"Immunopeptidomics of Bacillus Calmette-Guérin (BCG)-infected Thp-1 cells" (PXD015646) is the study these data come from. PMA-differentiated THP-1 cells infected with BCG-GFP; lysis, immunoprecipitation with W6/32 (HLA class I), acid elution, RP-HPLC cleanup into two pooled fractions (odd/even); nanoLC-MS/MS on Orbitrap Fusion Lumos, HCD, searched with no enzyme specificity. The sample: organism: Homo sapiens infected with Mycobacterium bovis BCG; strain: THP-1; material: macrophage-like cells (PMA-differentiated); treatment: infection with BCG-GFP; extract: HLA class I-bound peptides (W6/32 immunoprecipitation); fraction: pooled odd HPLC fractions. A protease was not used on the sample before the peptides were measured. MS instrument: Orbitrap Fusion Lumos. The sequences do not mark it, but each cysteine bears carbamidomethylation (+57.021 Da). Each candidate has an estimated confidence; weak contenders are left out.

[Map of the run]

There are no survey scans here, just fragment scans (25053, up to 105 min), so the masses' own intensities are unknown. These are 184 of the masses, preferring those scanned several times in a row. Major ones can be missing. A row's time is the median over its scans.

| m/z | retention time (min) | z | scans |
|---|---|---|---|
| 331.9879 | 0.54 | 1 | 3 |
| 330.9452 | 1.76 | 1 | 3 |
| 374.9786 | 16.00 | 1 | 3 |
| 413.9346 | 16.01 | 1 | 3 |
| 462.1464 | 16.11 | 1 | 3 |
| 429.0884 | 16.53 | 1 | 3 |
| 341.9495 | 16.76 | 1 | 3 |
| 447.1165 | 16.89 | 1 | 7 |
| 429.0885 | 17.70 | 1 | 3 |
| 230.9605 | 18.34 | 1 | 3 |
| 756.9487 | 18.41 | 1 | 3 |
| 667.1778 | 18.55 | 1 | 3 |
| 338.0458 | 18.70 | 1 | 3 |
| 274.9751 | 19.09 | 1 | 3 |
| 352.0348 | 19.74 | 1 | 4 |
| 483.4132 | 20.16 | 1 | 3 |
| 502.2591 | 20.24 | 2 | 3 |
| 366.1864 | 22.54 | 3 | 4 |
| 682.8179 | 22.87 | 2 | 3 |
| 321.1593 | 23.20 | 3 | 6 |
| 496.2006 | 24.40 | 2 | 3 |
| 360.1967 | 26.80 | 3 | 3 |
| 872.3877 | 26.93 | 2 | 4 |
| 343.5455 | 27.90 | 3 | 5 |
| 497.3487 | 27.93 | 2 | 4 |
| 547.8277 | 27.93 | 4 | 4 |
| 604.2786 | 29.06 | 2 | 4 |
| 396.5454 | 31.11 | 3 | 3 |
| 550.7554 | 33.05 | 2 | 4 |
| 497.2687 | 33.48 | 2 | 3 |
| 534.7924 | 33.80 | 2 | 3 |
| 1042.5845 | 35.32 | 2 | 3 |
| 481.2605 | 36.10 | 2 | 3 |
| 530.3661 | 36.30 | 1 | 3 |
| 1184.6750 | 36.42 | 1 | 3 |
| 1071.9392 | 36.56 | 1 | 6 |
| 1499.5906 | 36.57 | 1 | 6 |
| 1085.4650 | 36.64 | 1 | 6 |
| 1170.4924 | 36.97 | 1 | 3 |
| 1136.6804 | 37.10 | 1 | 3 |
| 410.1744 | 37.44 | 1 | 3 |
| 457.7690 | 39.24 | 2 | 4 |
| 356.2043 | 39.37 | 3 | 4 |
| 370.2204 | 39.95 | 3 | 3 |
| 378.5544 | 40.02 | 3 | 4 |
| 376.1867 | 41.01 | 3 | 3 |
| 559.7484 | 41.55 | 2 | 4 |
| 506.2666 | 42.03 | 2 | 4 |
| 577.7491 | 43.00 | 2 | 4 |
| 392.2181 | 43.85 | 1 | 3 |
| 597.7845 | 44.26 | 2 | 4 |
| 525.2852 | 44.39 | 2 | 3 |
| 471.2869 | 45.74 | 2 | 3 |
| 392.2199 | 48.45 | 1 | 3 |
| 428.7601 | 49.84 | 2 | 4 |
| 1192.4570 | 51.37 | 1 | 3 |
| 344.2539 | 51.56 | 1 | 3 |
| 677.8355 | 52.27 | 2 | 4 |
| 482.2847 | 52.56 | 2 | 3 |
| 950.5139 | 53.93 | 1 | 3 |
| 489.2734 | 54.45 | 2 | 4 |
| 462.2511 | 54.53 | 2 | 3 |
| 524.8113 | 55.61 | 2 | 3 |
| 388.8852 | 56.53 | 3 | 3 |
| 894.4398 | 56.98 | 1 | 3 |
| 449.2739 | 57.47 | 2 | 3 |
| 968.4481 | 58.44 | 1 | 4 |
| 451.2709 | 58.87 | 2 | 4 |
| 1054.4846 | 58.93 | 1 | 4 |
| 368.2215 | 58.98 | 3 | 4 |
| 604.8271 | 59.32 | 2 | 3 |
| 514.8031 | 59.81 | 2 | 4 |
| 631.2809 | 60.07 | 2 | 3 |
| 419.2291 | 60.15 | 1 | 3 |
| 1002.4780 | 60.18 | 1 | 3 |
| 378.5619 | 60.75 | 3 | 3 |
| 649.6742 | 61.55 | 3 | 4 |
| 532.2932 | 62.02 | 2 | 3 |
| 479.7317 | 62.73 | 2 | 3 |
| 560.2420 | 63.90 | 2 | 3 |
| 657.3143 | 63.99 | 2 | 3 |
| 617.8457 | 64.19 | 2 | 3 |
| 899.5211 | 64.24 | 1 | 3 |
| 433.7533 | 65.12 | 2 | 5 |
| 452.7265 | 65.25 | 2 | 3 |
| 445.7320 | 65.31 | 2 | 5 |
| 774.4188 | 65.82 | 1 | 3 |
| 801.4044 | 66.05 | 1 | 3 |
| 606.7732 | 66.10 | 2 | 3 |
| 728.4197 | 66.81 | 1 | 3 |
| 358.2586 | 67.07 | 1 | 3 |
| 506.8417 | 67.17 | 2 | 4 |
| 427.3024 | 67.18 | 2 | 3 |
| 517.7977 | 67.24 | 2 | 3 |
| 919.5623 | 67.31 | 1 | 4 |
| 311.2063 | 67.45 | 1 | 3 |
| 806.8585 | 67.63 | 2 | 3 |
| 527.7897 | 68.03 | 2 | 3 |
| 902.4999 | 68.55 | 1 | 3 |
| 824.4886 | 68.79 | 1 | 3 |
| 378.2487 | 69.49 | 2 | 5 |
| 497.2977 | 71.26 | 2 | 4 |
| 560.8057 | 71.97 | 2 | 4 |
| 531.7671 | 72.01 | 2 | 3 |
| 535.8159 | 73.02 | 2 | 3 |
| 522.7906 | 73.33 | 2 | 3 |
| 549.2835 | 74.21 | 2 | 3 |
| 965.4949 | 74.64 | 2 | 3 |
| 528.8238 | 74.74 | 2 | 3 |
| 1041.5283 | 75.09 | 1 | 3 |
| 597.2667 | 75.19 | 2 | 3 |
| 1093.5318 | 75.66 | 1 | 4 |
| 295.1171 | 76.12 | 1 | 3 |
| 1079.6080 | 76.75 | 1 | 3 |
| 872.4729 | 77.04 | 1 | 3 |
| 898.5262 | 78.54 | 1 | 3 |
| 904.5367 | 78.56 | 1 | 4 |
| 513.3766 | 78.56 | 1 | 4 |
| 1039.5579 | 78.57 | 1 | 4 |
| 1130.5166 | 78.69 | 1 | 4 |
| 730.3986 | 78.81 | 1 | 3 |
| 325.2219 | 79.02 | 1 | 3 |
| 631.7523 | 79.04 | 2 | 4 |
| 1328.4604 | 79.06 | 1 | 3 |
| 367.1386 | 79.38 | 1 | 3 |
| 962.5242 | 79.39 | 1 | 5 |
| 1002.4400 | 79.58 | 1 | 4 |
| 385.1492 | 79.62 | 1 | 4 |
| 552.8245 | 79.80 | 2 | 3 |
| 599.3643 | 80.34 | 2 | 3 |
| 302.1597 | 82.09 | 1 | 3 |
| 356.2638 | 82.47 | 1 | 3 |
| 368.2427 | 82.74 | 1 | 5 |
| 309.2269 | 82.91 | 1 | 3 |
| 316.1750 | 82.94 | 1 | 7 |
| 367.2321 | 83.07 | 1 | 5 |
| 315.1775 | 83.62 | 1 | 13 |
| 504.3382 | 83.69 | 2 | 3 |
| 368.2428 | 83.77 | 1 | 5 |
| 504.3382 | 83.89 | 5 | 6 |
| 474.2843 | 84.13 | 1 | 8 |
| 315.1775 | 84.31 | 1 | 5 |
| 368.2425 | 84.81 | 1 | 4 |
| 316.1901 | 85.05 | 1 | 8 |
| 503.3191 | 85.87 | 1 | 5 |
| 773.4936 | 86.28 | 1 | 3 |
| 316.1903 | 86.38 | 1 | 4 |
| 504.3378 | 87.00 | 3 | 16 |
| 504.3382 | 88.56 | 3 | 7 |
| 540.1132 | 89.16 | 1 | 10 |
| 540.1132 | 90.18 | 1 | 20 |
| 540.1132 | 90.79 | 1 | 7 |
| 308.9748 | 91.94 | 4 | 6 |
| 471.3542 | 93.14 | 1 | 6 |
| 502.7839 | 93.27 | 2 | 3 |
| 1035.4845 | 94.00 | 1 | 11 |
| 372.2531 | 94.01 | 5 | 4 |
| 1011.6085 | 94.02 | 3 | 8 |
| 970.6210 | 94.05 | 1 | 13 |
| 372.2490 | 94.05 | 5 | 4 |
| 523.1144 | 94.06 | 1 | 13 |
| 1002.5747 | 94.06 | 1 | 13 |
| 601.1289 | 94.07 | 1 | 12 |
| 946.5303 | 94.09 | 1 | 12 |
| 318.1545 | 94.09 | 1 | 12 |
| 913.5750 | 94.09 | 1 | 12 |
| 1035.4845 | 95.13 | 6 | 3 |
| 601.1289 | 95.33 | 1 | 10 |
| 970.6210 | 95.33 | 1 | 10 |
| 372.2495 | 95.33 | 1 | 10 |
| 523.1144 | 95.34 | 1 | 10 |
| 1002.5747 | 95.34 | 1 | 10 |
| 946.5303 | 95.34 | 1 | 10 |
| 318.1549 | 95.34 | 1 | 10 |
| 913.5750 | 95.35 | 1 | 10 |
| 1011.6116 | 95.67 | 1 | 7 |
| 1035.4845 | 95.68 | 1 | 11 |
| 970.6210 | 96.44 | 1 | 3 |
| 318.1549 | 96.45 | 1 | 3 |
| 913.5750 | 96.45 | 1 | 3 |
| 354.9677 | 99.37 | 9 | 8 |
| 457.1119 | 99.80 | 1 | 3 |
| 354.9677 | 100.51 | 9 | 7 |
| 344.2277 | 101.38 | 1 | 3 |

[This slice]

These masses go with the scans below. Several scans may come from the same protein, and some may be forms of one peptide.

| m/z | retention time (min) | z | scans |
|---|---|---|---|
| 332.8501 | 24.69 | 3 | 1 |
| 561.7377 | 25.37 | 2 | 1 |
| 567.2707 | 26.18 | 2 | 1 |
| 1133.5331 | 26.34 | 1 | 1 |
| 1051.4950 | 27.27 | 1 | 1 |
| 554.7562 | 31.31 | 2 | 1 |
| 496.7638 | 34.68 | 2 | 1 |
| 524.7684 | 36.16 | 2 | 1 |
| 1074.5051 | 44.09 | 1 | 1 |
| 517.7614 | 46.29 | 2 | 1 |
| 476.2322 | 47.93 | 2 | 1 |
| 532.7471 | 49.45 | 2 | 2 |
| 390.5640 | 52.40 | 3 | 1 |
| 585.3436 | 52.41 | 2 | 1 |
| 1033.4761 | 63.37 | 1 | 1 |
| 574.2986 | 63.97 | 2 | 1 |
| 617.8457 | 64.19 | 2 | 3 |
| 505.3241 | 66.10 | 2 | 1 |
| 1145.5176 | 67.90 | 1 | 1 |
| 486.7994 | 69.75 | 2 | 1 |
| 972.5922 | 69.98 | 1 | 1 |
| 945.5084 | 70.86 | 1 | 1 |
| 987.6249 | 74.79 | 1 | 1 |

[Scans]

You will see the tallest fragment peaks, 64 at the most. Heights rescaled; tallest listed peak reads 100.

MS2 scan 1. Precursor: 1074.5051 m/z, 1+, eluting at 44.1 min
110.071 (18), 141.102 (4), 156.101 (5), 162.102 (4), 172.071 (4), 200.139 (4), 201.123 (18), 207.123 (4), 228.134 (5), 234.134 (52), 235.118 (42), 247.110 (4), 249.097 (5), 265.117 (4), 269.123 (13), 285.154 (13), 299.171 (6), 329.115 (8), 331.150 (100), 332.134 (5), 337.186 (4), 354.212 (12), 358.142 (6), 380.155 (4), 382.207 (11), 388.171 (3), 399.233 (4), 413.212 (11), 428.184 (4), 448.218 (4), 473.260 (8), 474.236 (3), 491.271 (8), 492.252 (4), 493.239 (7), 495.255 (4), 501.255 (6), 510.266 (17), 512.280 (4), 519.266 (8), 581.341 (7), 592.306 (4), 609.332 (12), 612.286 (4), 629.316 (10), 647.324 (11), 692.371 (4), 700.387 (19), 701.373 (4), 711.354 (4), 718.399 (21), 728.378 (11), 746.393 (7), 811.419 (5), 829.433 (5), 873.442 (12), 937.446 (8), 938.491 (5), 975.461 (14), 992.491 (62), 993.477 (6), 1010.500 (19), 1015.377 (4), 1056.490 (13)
Call: HPNGLQVM[Oxidation]Y 99%
Protein: Conserved oligomeric Golgi complex subunit 2 (COG2, Q14746, Homo sapiens)
Peaks accounted for:
- 235.118: b2
- 718.399: a7
- 1010.500: precursor-CH4SO
- 110.071: immonium H
- 510.266: int. PNGLQ
- 1056.490: precursor-H2O
- 269.123: int. PNG
- 285.154: int. NGL
- 873.442: y8-CH4SO
- 609.332: int. PNGLQV
- 413.212: int. NGLQ
- 647.324: b6
- 728.378: b7-H2O
- 382.207: int. PNGL
- 629.316: b6-H2O
- 519.266: b5
- 329.115: y2
- 491.271: a5
- 937.446: y8
- 746.393: b7
- 299.171: int. GLQ
- 501.255: b5-H2O
- 829.433: b8-CH4SO
- 265.117: y2-CH4SO
- 207.123: a2
- 428.184: y3
- 388.171: b4-H2O

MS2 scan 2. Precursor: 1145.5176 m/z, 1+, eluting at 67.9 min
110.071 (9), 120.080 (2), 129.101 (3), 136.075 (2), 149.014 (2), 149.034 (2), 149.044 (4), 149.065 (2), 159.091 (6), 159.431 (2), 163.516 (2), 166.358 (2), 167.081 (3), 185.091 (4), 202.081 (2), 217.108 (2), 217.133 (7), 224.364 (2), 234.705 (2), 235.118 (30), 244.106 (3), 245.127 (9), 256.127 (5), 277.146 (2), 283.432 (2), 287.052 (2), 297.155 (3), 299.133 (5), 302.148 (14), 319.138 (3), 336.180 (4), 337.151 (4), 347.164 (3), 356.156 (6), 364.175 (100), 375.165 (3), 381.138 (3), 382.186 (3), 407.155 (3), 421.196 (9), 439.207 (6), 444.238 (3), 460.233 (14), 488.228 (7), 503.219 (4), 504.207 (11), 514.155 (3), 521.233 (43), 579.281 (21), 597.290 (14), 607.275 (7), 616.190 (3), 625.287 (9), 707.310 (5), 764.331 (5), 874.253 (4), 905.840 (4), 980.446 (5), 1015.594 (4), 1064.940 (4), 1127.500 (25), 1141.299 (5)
Call: HPFGWPSNGF 99%
Protein: Glutamine synthetase (GLUL, P15104, Homo sapiens)
Peaks accounted for:
- 521.233: y5
- 235.118: b2
- 1127.500: precursor-H2O
- 302.148: int. PFG
- 597.290: a5
- 504.207: y5-NH3
- 625.287: b5
- 110.071: immonium H
- 607.275: b5-H2O
- 488.228: int. PFGW
- 439.207: b4
- 356.156: int. PSNG
- 159.091: immonium W
- 299.133: int. PSN
- 764.331: y7
- 980.446: b9
- 707.310: y6
- 503.219: y5-H2O
- 337.151: y3
- 382.186: b3
- 319.138: y3-H2O
- 120.080: immonium F

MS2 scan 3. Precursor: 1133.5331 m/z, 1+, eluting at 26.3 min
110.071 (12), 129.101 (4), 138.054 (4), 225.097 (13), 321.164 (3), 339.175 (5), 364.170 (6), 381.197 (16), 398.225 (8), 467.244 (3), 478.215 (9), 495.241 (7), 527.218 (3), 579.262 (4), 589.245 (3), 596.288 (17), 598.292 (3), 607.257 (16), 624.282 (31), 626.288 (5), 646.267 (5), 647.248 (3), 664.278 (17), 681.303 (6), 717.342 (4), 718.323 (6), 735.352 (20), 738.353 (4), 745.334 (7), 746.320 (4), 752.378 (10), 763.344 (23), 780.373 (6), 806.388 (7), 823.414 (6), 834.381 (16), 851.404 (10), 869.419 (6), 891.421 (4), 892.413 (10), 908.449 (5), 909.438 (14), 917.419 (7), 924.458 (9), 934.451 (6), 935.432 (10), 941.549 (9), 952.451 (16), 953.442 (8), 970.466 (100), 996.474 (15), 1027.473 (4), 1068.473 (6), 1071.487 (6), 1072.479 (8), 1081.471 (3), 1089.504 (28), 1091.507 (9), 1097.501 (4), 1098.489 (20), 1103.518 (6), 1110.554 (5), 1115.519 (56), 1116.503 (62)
Call: HSRNEGVATY 99%
Protein: Catenin beta-1 (CTNNB1, P35222, Homo sapiens)
Peaks accounted for:
- 1116.503: precursor-NH3
- 1115.519: precursor-H2O
- 624.282: b5
- 763.344: b7-NH3
- 596.288: a5
- 664.278: b6-NH3
- 834.381: b8-NH3
- 607.257: b5-NH3
- 381.197: b3
- 952.451: b9
- 996.474: y9
- 909.438: y8
- 225.097: b2
- 110.071: immonium H
- 892.413: y8-NH3
- 935.432: b9-NH3
- 752.378: a7
- 851.404: b8
- 924.458: a9
- 495.241: b4
- 823.414: a8
- 934.451: b9-H2O
- 780.373: b7
- 681.303: b6
- 891.421: y8-H2O
- 467.244: a4

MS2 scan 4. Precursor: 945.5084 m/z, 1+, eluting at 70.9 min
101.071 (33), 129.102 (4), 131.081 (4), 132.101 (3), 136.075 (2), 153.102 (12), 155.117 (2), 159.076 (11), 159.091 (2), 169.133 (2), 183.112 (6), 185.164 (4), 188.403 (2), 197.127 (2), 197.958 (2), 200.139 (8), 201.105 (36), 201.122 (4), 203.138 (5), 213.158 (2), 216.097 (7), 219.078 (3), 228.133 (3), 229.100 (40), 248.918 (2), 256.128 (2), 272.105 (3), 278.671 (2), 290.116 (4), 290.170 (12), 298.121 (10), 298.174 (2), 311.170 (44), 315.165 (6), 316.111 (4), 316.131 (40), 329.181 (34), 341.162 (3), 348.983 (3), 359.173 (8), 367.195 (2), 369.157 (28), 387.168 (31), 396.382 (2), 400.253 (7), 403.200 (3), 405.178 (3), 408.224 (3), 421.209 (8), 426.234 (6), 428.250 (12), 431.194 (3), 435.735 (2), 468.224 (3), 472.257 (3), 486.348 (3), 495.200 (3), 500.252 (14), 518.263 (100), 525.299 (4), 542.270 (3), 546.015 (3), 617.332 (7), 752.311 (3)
Call: LSQVPMSAL 99%
Protein: FMR1-interacting protein NUFIP2 (NUFIP2, Q7Z417, Homo sapiens)
Peaks accounted for:
- 518.263: y5
- 316.131: int. PMS
- 329.181: b3
- 101.071: immonium Q
- 387.168: int. PMSA
- 500.252: y5-H2O
- 428.250: b4
- 290.170: y3
- 298.121: int. PMS-H2O
- 421.209: y4
- 400.253: a4
- 617.332: y6
- 315.165: int. SQV
- 203.138: y2
- 525.299: b5
- 290.116: int. MSA
- 201.122: b2
- 272.105: int. MSA-H2O
- 403.200: y4-H2O
- 132.101: y1

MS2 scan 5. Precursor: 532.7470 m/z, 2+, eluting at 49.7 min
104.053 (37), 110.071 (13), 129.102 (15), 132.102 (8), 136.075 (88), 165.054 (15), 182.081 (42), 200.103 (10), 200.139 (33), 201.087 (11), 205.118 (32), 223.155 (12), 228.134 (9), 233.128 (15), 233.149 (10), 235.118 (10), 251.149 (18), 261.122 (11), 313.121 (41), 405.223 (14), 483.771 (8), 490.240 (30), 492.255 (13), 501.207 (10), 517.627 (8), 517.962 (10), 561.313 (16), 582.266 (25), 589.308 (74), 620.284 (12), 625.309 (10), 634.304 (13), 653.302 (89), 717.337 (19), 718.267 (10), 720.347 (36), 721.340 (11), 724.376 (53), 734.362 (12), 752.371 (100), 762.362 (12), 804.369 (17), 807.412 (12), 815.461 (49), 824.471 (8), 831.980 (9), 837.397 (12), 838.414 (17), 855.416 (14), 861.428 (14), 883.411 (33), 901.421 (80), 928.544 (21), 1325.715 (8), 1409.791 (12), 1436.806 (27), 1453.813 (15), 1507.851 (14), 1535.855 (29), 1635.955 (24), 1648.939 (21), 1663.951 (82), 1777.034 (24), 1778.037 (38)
Call: YPSPHAVMY 99%
Protein: Serum response factor (SRF, P11831, Homo sapiens)
Peaks accounted for:
- 752.371: b7
- 653.302: b6
- 136.075: immonium Y
- 901.421: y8
- 589.308: int. PSPHAV
- 724.376: a7
- 182.081: y1
- 313.121: y2
- 104.053: immonium M
- 883.411: b8
- 490.240: int. PSPHA
- 582.266: b5
- 717.337: y6
- 804.369: y7
- 233.128: a2
- 405.223: int. PHAV
- 855.416: a8
- 110.071: immonium H
- 620.284: y5
- 734.362: b7-H2O
- 261.122: b2
- 625.309: a6

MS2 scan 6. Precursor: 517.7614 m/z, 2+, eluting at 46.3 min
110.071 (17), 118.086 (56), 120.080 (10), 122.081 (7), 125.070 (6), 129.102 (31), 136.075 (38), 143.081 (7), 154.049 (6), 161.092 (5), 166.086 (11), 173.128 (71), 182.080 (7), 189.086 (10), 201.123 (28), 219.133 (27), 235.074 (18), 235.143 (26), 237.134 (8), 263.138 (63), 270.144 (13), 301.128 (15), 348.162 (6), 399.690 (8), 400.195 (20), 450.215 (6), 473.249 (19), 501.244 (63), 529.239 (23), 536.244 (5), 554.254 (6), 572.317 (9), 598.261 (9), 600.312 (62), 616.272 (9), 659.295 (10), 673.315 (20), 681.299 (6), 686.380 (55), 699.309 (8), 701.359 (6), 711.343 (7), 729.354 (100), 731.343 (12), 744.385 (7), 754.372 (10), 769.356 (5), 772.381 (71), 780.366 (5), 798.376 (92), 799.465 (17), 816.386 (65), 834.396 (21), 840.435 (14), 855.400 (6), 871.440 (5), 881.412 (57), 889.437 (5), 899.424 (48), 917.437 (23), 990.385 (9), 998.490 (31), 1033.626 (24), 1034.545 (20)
Call: unidentified

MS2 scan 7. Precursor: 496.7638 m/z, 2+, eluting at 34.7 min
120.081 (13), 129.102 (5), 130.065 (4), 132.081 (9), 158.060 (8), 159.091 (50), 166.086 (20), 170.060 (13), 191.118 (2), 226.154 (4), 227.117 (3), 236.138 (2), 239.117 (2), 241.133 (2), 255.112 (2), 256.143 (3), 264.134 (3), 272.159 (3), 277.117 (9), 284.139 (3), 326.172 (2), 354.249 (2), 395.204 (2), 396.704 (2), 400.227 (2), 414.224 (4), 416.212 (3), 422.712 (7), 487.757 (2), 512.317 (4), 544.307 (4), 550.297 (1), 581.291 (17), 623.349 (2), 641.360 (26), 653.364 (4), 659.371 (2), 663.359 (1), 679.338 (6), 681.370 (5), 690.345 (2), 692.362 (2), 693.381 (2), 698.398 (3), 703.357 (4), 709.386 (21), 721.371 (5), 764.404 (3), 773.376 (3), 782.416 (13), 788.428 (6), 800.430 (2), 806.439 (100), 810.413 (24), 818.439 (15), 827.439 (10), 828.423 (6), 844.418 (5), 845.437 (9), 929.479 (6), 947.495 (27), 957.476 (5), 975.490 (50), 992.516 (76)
Call: WPKKSAEF 99%
Protein: Large ribosomal subunit protein uL22 (RPL17, P18621, Homo sapiens)
Peaks accounted for:
- 806.439: y7
- 992.516: precursor
- 159.091: immonium W
- 641.360: int. PKKSAE
- 810.413: b7-NH3
- 709.386: y6
- 166.086: y1
- 581.291: y5
- 120.081: immonium F
- 827.439: b7
- 277.117: y2-H2O
- 788.428: y7-H2O
- 681.370: b6-NH3
- 512.317: int. PKKSA
- 226.154: int. PK
- 414.224: b7++
- 698.398: b6
- 284.139: b2
- 256.143: a2
- 416.212: int. KSAE
- 354.249: int. PKK
- 487.757: precursor-H2O++
- 692.362: y6-NH3
- 395.204: b3-NH3

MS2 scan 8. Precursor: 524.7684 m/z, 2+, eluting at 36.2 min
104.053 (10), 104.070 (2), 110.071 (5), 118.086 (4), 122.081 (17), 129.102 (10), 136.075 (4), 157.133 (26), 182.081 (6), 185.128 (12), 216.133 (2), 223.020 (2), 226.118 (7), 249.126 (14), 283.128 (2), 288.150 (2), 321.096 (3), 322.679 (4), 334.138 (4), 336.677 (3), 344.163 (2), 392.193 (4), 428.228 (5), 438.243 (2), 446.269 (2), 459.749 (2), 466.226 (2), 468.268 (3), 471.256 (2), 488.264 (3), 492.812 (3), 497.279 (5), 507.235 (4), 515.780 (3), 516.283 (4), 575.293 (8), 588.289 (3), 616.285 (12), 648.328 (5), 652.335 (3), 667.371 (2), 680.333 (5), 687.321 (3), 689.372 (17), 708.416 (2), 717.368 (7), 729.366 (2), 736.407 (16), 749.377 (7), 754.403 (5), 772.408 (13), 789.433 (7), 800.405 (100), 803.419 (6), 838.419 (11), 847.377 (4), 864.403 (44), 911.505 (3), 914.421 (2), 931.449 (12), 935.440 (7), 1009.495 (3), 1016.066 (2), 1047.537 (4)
Call: AIM[Oxidation]RSPQMV 99%
Protein: Catenin beta-1 (CTNNB1, P35222, Homo sapiens)
Peaks accounted for:
- 800.405: b7
- 864.403: y7
- 157.133: a2
- 736.407: b7-CH4SO
- 249.126: y2
- 772.408: a7
- 931.449: b8
- 185.128: b2
- 104.053: immonium M
- 575.293: b5
- 717.368: y6
- 226.118: int. PQ
- 847.377: y7-NH3
- 118.086: y1
- 392.193: b7-NH3++
- 336.677: b6++
- 488.264: b4
- 914.421: b8-NH3
- 288.150: b5++
- 466.226: b8++

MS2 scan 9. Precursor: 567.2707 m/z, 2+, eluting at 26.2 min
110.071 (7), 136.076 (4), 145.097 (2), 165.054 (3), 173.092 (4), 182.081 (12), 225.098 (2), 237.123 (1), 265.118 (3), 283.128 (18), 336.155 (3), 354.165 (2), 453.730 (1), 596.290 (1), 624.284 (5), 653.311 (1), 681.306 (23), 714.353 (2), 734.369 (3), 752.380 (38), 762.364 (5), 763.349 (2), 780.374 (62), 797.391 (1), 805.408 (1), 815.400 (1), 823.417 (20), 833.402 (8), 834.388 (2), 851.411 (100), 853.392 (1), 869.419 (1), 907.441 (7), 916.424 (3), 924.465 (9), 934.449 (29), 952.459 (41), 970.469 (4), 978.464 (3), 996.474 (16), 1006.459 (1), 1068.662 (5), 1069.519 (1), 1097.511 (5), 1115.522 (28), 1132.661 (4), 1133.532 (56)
The same neutral mass as scan 3, at another charge and at about the same time. Shared peaks include scan 3's b2, b5, b6, b7, b8, b9 and y9.
Call: HSRNEGVATY 99%
Protein: Catenin beta-1 (CTNNB1, P35222, Homo sapiens)
Peaks accounted for:
- 851.411: b8
- 780.374: b7
- 1133.532: precursor
- 952.459: b9
- 752.380: a7
- 934.449: b9-H2O
- 681.306: b6
- 823.417: a8
- 283.128: y2
- 996.474: y9
- 182.081: y1
- 924.465: a9
- 833.402: b8-H2O
- 110.071: immonium H
- 624.284: b5
- 762.364: b7-H2O
- 136.076: immonium Y
- 173.092: int. AT
- 336.155: y3-H2O
- 265.118: y2-H2O
- 978.464: y9-H2O
- 834.388: b8-NH3
- 763.349: b7-NH3
- 145.097: int. AT-CO
- 354.165: y3
- 225.098: b2
- 596.290: a5
- 653.311: a6

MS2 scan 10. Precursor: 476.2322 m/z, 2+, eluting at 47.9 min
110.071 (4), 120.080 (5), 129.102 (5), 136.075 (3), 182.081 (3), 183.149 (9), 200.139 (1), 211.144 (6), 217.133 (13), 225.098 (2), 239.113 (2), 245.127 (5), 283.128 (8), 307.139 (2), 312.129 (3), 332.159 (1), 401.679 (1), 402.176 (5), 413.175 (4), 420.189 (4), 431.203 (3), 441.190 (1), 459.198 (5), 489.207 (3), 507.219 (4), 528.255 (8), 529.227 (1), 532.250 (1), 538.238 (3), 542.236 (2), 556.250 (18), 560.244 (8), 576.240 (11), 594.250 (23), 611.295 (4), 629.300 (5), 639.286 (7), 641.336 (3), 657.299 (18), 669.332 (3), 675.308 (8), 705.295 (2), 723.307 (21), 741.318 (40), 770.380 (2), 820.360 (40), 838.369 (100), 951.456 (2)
Call: LPFSSHTY 99%
Protein: F-box only protein 34 (FBXO34, Q9NWN3, Homo sapiens)
Peaks accounted for:
- 838.369: y7
- 820.360: y7-H2O
- 741.318: y6
- 594.250: y5
- 723.307: y6-H2O
- 657.299: int. PFSSHT
- 556.250: int. PFSSH
- 217.133: int. PF-CO
- 576.240: y5-H2O
- 183.149: a2
- 283.128: y2
- 211.144: b2
- 459.198: int. FSSH
- 402.176: y3-H2O
- 245.127: int. PF
- 120.080: immonium F
- 413.175: int. SSHT
- 507.219: y4
- 420.189: y3
- 110.071: immonium H
- 136.075: immonium Y
- 182.081: y1
- 312.129: int. SSH
- 489.207: y4-H2O
- 669.332: b6
- 641.336: a6
- 951.456: precursor
- 225.098: int. SH
- 770.380: b7
- 239.113: int. HT
- 332.159: int. PFS

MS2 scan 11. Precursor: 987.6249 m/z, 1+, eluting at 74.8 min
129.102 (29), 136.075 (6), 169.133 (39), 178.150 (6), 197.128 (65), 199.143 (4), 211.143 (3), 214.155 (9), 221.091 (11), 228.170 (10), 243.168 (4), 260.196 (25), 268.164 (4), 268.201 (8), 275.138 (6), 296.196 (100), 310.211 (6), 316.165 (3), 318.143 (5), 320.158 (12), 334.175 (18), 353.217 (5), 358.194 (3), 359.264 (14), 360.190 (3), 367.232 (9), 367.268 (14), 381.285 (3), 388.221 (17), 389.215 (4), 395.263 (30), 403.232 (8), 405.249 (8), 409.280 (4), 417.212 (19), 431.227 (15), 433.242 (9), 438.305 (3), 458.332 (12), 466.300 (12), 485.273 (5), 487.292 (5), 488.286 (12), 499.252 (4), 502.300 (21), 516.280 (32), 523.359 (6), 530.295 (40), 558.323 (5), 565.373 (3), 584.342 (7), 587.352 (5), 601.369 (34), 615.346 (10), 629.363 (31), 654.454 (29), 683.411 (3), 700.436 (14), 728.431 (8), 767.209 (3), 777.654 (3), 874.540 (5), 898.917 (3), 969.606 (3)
Call: YGLPVVVKL 98%
Protein: Catenin beta-1 (CTNNB1, P35222, Homo sapiens)
Peaks accounted for:
- 296.196: int. PVV
- 530.295: b5
- 601.369: a6
- 629.363: b6
- 395.263: int. PVVV
- 654.454: y6
- 260.196: y2
- 502.300: a5
- 334.175: b3
- 431.227: b4
- 359.264: y3
- 700.436: a7
- 458.332: y4
- 221.091: b2
- 367.232: int. GLPV
- 728.431: b7
- 403.232: a4
- 523.359: int. PVVVK
- 136.075: immonium Y
- 310.211: int. LPV
- 409.280: int. LPVV
- 268.164: int. GLP
- 969.606: precursor-H2O

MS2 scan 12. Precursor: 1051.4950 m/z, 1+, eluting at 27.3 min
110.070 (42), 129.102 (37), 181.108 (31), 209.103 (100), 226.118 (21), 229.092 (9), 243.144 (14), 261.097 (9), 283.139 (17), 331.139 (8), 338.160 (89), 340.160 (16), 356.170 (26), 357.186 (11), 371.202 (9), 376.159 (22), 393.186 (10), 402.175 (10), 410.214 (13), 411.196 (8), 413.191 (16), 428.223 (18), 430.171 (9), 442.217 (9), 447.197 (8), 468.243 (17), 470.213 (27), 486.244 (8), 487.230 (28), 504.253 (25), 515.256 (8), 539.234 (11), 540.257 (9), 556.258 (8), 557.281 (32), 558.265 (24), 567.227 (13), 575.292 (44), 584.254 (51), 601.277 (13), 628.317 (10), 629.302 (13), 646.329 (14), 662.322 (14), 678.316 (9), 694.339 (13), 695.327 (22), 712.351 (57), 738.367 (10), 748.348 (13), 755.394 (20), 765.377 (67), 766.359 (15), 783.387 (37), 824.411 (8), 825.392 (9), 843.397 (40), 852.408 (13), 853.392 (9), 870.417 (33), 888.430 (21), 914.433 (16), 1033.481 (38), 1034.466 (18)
Call: HAFGGNKASY 99%
Protein: ATP-dependent RNA helicase DHX8 (DHX8, Q14562, Homo sapiens)
Peaks accounted for:
- 209.103: b2
- 765.377: b8-H2O
- 712.351: b7
- 584.254: b6
- 110.070: immonium H
- 843.397: y8
- 1033.481: precursor-H2O
- 783.387: b8
- 870.417: b9
- 181.108: a2
- 470.213: b5
- 356.170: b3
- 695.327: b7-NH3
- 376.159: int. FGGN
- 755.394: a8
- 1034.466: precursor-NH3
- 468.243: y4
- 914.433: y9
- 413.191: b4
- 766.359: b8-NH3
- 243.144: int. NK
- 852.408: b9-H2O
- 694.339: b7-H2O
- 567.227: b6-NH3
- 357.186: int. GGNK
- 229.092: int. GGN
- 442.217: a5
- 678.316: y7-H2O
- 825.392: y8-H2O
- 853.392: b9-NH3
- 371.202: int. GNKA
- 556.258: a6

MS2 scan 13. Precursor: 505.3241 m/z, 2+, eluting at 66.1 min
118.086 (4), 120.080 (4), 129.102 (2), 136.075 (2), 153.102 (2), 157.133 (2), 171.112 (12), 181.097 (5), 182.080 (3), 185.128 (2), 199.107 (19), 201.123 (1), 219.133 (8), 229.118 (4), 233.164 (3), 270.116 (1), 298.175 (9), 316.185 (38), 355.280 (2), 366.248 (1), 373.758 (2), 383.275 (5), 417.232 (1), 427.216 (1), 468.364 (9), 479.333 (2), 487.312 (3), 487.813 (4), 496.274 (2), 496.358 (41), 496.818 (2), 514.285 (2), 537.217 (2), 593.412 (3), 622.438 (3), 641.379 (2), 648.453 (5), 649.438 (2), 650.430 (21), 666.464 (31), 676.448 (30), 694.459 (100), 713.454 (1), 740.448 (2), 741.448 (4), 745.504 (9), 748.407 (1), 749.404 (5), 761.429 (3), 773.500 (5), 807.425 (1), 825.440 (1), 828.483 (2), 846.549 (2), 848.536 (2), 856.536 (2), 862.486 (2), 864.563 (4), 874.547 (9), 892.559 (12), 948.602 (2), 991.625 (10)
Call: RLLLPTPTV 99%
Protein: Cell division cycle and apoptosis regulator protein 1 (CCAR1, Q8IX12, Homo sapiens)
Peaks accounted for:
- 694.459: b6
- 496.358: b4
- 316.185: y3
- 666.464: a6
- 676.448: b6-H2O
- 199.107: int. PT
- 171.112: int. PT-CO
- 892.559: b8
- 298.175: y3-H2O
- 468.364: a4
- 874.547: b8-H2O
- 219.133: y2
- 181.097: int. PT-H2O
- 383.275: b3
- 773.500: b7-H2O
- 864.563: a8
- 118.086: y1
- 593.412: b5
- 496.274: y5-H2O
- 514.285: y5
- 740.448: y7
- 479.333: b4-NH3
- 355.280: a3
- 366.248: b3-NH3
- 201.123: y2-H2O
- 417.232: y4

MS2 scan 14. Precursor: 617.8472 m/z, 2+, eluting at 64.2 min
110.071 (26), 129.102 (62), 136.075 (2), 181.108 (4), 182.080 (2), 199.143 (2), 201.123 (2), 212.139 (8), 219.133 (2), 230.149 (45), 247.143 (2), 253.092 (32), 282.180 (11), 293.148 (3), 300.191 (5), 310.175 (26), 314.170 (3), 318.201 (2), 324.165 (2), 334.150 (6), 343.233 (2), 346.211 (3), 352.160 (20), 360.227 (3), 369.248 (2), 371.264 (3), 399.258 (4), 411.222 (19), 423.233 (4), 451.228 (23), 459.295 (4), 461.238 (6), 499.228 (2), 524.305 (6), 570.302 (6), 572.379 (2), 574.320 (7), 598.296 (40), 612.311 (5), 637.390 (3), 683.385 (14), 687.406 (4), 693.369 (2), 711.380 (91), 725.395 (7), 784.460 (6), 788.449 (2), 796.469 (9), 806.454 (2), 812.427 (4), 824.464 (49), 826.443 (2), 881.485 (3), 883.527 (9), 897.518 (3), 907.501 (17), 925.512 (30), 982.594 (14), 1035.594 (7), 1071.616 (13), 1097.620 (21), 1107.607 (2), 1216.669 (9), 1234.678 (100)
Call: HDVVFLITKY 99%
Protein: Clathrin heavy chain 1 (CLTC, Q00610, Homo sapiens)
Peaks accounted for:
- 1234.678: precursor
- 711.380: b6
- 824.464: b7
- 230.149: int. TK
- 598.296: b5
- 253.092: b2
- 925.512: b8
- 310.175: y2
- 110.071: immonium H
- 451.228: b4
- 1097.620: y9
- 352.160: b3
- 411.222: y3
- 907.501: b8-H2O
- 683.385: a6
- 982.594: y8
- 796.469: a7
- 883.527: y7
- 212.139: int. TK-H2O
- 1035.594: b9-H2O
- 334.150: b3-H2O
- 784.460: y6
- 461.238: int. DVVF
- 570.302: a5
- 524.305: y4
- 423.233: a4
- 459.295: int. VVFL
- 314.170: int. DVV
- 293.148: y2-NH3
- 346.211: int. VVF
- 637.390: y5
- 897.518: a8
- 360.227: int. VFL
- 136.075: immonium Y
- 247.143: int. VF
- 693.369: b6-H2O
- 182.080: y1
- 343.233: int. ITK
- 324.165: a3
- 199.143: int. VV
- 806.454: b7-H2O

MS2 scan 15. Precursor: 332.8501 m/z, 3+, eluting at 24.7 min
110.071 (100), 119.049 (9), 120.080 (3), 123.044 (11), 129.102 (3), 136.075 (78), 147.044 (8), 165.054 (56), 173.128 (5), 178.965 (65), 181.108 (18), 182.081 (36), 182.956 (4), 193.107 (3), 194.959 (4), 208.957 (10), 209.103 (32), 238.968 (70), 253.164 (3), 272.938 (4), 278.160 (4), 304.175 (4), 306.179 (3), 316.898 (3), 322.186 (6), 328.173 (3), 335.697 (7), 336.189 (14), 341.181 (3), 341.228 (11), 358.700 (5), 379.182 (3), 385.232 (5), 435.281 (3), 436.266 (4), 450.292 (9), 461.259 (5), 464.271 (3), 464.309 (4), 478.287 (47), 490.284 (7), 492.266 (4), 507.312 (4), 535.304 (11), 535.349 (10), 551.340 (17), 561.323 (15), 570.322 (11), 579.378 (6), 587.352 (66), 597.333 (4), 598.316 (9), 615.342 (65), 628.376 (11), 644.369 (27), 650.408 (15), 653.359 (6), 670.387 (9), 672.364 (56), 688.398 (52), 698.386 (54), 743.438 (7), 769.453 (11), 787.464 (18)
Call: HAIRHTVY 99%
Protein: Cytoplasmic FMR1-interacting protein 1 (CYFIP1, Q7L576, Homo sapiens)
Peaks accounted for:
- 110.071: immonium H
- 136.075: immonium Y
- 587.352: a5
- 615.342: b5
- 698.386: b6-H2O
- 478.287: b4
- 182.081: y1
- 209.103: b2
- 181.108: a2
- 341.228: int. AIR
- 450.292: a4
- 598.316: b5-NH3
- 322.186: b3
- 358.700: b6++
- 461.259: b4-NH3
- 304.175: b3-H2O
- 597.333: b5-H2O

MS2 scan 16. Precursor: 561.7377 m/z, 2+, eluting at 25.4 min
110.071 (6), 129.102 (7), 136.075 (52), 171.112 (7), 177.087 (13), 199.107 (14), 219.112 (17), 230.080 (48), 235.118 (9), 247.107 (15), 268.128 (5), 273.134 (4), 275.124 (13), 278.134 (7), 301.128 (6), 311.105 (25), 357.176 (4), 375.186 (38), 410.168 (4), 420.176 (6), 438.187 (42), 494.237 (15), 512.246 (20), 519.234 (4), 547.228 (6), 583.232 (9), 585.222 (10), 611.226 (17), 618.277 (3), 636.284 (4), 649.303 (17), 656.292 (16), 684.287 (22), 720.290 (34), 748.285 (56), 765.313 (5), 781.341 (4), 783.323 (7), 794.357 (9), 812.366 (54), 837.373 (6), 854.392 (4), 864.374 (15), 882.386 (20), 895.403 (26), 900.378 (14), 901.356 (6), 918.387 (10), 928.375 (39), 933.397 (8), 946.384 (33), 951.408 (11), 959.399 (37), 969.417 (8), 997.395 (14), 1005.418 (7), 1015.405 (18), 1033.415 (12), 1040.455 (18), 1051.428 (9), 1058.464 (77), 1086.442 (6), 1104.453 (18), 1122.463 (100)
Call: YM[Oxidation]YHHPTSA 99%
Protein: Plexin domain-containing protein 2 (PLXDC2, Q6UX71, Homo sapiens)
Peaks accounted for:
- 1122.463: precursor
- 748.285: b5
- 812.366: y7
- 136.075: immonium Y
- 438.187: int. YHH
- 928.375: b7-H2O
- 375.186: y4
- 959.399: y8
- 720.290: a5
- 946.384: b7
- 895.403: y8-CH4SO
- 311.105: b2
- 684.287: b5-CH4SO
- 882.386: b7-CH4SO
- 512.246: y5
- 1015.405: b8-H2O
- 649.303: y6
- 611.226: b4
- 247.107: b2-CH4SO
- 494.237: y5-H2O
- 199.107: int. PT
- 275.124: int. HH
- 177.087: y2
- 1033.415: b8
- 918.387: a7
- 585.222: int. M[Oxidation]YHH
- 235.118: int. HP
- 583.232: a4
- 794.357: y7-H2O
- 969.417: b8-CH4SO
- 171.112: int. PT-CO
- 278.134: y3
- 1005.418: a8
- 110.071: immonium H
- 301.128: int. YH
- 547.228: b4-CH4SO
- 357.176: y4-H2O
- 781.341: b6-CH4SO
- 410.168: b3-CH4SO
- 273.134: int. YH-CO

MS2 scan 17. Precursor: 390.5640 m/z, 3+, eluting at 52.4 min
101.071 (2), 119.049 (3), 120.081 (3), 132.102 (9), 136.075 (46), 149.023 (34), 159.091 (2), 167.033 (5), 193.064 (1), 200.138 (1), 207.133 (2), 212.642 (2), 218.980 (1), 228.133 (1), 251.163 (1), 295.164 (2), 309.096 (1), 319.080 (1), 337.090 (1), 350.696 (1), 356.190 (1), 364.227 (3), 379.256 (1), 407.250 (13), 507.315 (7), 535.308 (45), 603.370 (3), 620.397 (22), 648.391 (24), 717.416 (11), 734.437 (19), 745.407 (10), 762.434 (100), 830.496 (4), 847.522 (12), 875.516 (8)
Call: RLHQINIYL 98%
Protein: Polypeptide N-acetylgalactosaminyltransferase 12 (GALNT12, Q8IXK2, Homo sapiens)
Peaks accounted for:
- 762.434: b6
- 136.075: immonium Y
- 535.308: b4
- 648.391: b5
- 620.397: a5
- 734.437: a6
- 407.250: b3
- 847.522: a7
- 745.407: b6-NH3
- 132.102: y1
- 875.516: b7
- 507.315: a4
- 101.071: immonium Q
- 295.164: y2
- 379.256: a3
- 228.133: int. IN
- 200.138: int. IN-CO
- 356.190: int. QIN

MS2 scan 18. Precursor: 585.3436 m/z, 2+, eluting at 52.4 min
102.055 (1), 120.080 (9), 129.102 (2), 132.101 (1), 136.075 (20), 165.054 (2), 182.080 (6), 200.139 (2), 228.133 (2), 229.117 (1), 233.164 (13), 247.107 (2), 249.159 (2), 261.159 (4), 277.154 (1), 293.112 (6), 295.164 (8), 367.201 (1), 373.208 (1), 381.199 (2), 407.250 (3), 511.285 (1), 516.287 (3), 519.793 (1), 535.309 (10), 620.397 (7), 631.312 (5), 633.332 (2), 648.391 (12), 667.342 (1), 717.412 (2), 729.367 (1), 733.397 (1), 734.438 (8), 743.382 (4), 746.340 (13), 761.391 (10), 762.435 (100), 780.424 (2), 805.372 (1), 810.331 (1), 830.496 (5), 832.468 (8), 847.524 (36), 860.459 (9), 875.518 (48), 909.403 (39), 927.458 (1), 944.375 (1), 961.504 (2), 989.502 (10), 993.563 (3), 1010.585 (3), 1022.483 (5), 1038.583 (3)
Same neutral mass as scan 17, in a different charge state and at about the same time. Shared peaks include scan 17's b3, b4, b5, b6, b7, y1 and y2.
Call: RLHQINIYL 99%
Protein: Polypeptide N-acetylgalactosaminyltransferase 12 (GALNT12, Q8IXK2, Homo sapiens)
Peaks accounted for:
- 762.435: b6
- 875.518: b7
- 847.524: a7
- 136.075: immonium Y
- 648.391: b5
- 535.309: b4
- 295.164: y2
- 734.438: a6
- 620.397: a5
- 1038.583: b8
- 1010.585: a8
- 407.250: b3
- 200.139: int. IN-CO
- 228.133: int. IN
- 373.208: b6-NH3++
- 519.793: b8++
- 132.101: y1
- 511.285: b8-NH3++
- 277.154: y2-H2O
Apparently also in the isolation window: FLYDDNQRV, 2+, precursor 585.28. Ions: b2 261.159, y4 516.287, y5 631.312, y6 746.340, y7 909.403, y8 1022.483

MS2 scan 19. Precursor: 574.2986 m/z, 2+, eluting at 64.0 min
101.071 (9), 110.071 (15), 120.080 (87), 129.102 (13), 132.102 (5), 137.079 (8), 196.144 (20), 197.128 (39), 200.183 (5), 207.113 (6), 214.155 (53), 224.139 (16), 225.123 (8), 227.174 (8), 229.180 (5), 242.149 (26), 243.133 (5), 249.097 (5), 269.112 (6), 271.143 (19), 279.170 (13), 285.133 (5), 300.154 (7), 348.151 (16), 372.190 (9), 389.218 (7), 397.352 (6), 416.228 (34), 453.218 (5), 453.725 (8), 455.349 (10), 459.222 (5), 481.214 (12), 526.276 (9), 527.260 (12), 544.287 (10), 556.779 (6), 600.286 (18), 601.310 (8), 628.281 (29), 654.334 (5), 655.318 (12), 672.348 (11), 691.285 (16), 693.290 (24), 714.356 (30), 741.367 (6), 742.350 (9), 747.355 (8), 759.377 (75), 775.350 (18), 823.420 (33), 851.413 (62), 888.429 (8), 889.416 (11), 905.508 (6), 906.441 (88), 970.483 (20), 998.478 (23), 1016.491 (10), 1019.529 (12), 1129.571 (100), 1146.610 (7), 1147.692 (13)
Call: QLFSQQHFL 99%
Protein: Trinucleotide repeat-containing gene 18 protein (TNRC18, O15417, Homo sapiens)
Peaks accounted for:
- 906.441: y7
- 120.080: immonium F
- 759.377: y6
- 851.413: b7-H2O
- 214.155: a2
- 416.228: y3
- 714.356: b6-H2O
- 242.149: b2
- 998.478: b8-H2O
- 224.139: b2-H2O
- 110.071: immonium H
- 279.170: y2
- 527.260: y4-NH3
- 481.214: int. SQQH
- 655.318: y5-NH3
- 1019.529: y8
- 672.348: y5
- 889.416: y7-NH3
- 1016.491: b8
- 544.287: y4
- 101.071: a1
- 742.350: y6-NH3
- 526.276: y4-H2O
- 372.190: b3-NH3
- 453.725: y7++
- 888.429: y7-H2O
- 225.123: b2-NH3
- 389.218: b3
- 741.367: y6-H2O
- 132.102: y1
- 285.133: int. HF
- 459.222: b4-NH3

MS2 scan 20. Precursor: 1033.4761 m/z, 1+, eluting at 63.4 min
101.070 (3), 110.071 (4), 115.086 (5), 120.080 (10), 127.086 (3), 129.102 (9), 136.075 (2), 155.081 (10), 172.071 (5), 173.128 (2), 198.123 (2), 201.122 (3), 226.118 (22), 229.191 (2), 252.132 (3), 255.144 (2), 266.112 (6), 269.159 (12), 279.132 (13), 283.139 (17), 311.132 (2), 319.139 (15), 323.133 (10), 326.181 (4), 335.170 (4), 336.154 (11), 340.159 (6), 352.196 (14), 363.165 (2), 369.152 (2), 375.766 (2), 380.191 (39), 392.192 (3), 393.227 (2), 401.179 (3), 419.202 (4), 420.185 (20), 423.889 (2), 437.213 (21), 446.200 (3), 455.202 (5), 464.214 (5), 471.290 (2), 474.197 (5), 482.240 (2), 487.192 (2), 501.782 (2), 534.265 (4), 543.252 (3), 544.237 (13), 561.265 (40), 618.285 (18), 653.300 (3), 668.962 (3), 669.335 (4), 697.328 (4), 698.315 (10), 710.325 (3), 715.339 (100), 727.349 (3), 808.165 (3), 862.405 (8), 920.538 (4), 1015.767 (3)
Call: NGFPGPQGPY 99%
Protein: Glutamine synthetase (GLUL, P15104, Homo sapiens)
Peaks accounted for:
- 715.339: y7
- 561.265: y5
- 380.191: int. PGPQ
- 226.118: int. PQ
- 437.213: int. PGPQG
- 618.285: y6
- 283.139: int. GPQ
- 319.139: b3
- 279.132: y2
- 544.237: y5-NH3
- 336.154: y3
- 155.081: int. PG
- 120.080: immonium F
- 698.315: b7
- 862.405: y8
- 340.159: int. GPQG
- 455.202: b5-H2O
- 172.071: b2
- 464.214: y4
- 534.265: int. PGPQGP
- 127.086: int. PG-CO
- 446.200: y4-H2O
- 101.070: immonium Q
- 252.132: int. PGP
- 198.123: int. PQ-CO
- 136.075: immonium Y

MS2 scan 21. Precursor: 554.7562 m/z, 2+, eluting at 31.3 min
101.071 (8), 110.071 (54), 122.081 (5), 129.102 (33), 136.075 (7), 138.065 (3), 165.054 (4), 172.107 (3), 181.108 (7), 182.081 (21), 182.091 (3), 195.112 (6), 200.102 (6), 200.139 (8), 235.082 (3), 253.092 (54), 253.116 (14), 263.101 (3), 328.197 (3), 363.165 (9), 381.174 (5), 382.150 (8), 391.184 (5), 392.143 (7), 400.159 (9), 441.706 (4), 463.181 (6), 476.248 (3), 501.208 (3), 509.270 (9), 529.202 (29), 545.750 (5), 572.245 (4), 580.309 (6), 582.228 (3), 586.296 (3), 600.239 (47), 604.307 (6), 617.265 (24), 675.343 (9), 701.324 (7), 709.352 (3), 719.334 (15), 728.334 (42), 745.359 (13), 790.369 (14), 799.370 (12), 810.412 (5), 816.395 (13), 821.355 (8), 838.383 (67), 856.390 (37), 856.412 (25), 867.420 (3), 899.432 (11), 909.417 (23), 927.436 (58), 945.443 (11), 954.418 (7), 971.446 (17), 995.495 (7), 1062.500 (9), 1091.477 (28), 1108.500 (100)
Call: HDFEAKQAY 99%
Protein: Atrial natriuretic peptide receptor 3 (NPR3, P17342, Homo sapiens)
Peaks accounted for:
- 1108.500: precursor
- 838.383: b7-H2O
- 927.436: b8
- 110.071: immonium H
- 253.092: b2
- 600.239: b5
- 728.334: b6
- 856.390: b7
- 529.202: b4
- 856.412: y7
- 909.417: b8-H2O
- 182.081: y1
- 971.446: y8
- 253.116: y2
- 899.432: a8
- 363.165: y3-H2O
- 400.159: b3
- 509.270: y4
- 200.139: int. AK
- 101.071: immonium Q
- 382.150: b3-H2O
- 392.143: int. DFE
- 136.075: immonium Y
- 954.418: y8-NH3
- 463.181: int. DFEA
- 580.309: y5
- 200.102: int. QA
- 545.750: precursor-H2O++
- 381.174: y3
- 572.245: a5
- 328.197: int. AKQ
- 582.228: b5-H2O
- 501.208: a4
- 709.352: y6
- 172.107: int. QA-CO
- 235.082: b2-H2O
- 263.101: int. DF
- 476.248: int. FEAK

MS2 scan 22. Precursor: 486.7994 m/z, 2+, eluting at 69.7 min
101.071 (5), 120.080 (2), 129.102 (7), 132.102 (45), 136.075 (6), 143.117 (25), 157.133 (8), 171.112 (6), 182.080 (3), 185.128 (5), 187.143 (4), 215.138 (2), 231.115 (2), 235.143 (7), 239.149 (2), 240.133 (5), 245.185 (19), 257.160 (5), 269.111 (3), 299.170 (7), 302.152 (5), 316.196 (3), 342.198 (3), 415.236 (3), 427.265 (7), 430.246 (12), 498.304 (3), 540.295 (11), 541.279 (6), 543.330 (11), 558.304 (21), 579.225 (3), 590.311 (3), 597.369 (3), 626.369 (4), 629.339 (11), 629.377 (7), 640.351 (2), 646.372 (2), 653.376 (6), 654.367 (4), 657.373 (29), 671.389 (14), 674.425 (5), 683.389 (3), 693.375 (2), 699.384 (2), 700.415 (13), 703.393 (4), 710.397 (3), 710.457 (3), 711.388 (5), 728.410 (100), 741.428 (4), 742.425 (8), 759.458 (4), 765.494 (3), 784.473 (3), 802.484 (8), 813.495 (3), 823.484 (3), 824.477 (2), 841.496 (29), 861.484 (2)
Call: GLQKMVALL 99%
Protein: Catenin beta-1 (CTNNB1, P35222, Homo sapiens)
Peaks accounted for:
- 728.410: b7
- 132.102: y1
- 841.496: b8
- 657.373: b6
- 143.117: a2
- 558.304: b5
- 245.185: y2
- 700.415: a7
- 430.246: int. KMVA
- 540.295: b5-H2O
- 157.133: int. AL-CO
- 802.484: y7
- 299.170: b3
- 629.377: a6
- 427.265: b4
- 171.112: b2
- 541.279: b5-NH3
- 185.128: int. AL
- 101.071: immonium Q
- 711.388: b7-NH3
- 257.160: int. QK
- 302.152: int. MVA
- 674.425: y6
- 415.236: int. MVAL
- 710.397: b7-H2O
- 813.495: a8
- 823.484: b8-H2O
- 231.115: int. MV
- 640.351: b6-NH3

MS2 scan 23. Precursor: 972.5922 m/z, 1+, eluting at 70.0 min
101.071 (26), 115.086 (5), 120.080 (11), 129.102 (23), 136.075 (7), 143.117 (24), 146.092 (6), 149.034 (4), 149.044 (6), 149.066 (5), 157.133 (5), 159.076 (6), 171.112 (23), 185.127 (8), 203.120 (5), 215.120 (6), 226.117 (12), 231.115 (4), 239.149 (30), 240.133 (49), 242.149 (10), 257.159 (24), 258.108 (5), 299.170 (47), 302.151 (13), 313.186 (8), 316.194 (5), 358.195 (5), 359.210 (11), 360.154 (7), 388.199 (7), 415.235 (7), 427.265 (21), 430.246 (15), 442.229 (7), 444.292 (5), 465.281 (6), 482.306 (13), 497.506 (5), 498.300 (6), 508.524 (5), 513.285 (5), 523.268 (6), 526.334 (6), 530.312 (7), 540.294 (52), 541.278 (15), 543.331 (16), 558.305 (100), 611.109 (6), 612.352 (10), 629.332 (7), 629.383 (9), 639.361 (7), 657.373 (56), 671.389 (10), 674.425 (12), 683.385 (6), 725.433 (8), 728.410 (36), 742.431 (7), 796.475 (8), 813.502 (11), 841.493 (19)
The same neutral mass as scan 22, at another charge and at about the same time. Recurring here: that scan's b2, b3, b4, b5, b6, b7, b8 and y6.
Call: GLQKMVALL 99%
Protein: Catenin beta-1 (CTNNB1, P35222, Homo sapiens)
Peaks accounted for:
- 558.305: b5
- 657.373: b6
- 540.294: b5-H2O
- 299.170: b3
- 728.410: b7
- 101.071: immonium Q
- 143.117: a2
- 257.159: int. QK
- 171.112: b2
- 427.265: b4
- 841.493: b8
- 430.246: int. KMVA
- 541.278: b5-NH3
- 302.151: int. MVA
- 674.425: y6
- 359.210: int. KMV
- 813.502: a8
- 242.149: int. LQ
- 185.127: int. AL
- 639.361: b6-H2O
- 530.312: a5
- 388.199: int. QKM
- 415.235: int. MVAL
- 157.133: int. AL-CO
- 203.120: int. MV-CO
- 231.115: int. MV

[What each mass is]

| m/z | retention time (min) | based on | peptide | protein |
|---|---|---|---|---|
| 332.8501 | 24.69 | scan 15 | HAIRHTVY | CYFIP1 |
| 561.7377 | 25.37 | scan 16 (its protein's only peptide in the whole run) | YM[Oxidation]YHHPTSA | PLXDC2 (rests on one peptide) |
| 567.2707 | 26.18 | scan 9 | HSRNEGVATY | CTNNB1 |
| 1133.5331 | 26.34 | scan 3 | HSRNEGVATY | CTNNB1 |
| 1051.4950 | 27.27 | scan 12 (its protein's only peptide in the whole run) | HAFGGNKASY | DHX8 (rests on one peptide) |
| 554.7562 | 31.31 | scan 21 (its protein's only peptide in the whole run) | HDFEAKQAY | NPR3 (rests on one peptide) |
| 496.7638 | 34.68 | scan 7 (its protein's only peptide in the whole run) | WPKKSAEF | RPL17 (rests on one peptide) |
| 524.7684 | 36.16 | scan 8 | AIM[Oxidation]RSPQMV | CTNNB1 |
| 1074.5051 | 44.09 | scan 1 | HPNGLQVM[Oxidation]Y | COG2 |
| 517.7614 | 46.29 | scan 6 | unknown | - |
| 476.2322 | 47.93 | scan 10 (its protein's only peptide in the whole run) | LPFSSHTY | FBXO34 (rests on one peptide) |
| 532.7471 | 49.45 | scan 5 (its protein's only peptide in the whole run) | YPSPHAVMY | SRF (rests on one peptide) |
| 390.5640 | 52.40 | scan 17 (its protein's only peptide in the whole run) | RLHQINIYL | GALNT12 (rests on one peptide) |
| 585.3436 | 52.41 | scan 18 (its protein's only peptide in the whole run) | RLHQINIYL | GALNT12 (rests on one peptide) |
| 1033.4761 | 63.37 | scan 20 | NGFPGPQGPY | GLUL |
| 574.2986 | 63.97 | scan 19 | QLFSQQHFL | TNRC18 |
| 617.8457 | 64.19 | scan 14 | HDVVFLITKY | CLTC |
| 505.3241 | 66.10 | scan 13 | RLLLPTPTV | CCAR1 |
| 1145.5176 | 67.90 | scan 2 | HPFGWPSNGF | GLUL |
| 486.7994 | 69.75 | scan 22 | GLQKMVALL | CTNNB1 |
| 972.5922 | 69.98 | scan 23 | GLQKMVALL | CTNNB1 |
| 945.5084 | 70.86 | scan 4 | LSQVPMSAL | NUFIP2 |
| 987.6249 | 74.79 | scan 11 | YGLPVVVKL | CTNNB1 |

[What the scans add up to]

- Scans 2 and 20: 2 peptides of Glutamine synthetase (GLUL, P15104, Homo sapiens). These scans cover residues 145-161 of its 373 residues.
- Scans 3, 8, 9, 11, 22 and 23: 4 peptides of Catenin beta-1 (CTNNB1, P35222, Homo sapiens). These scans cover residues 187-195, 278-286, 489-497 and 645-654 of its 781 residues.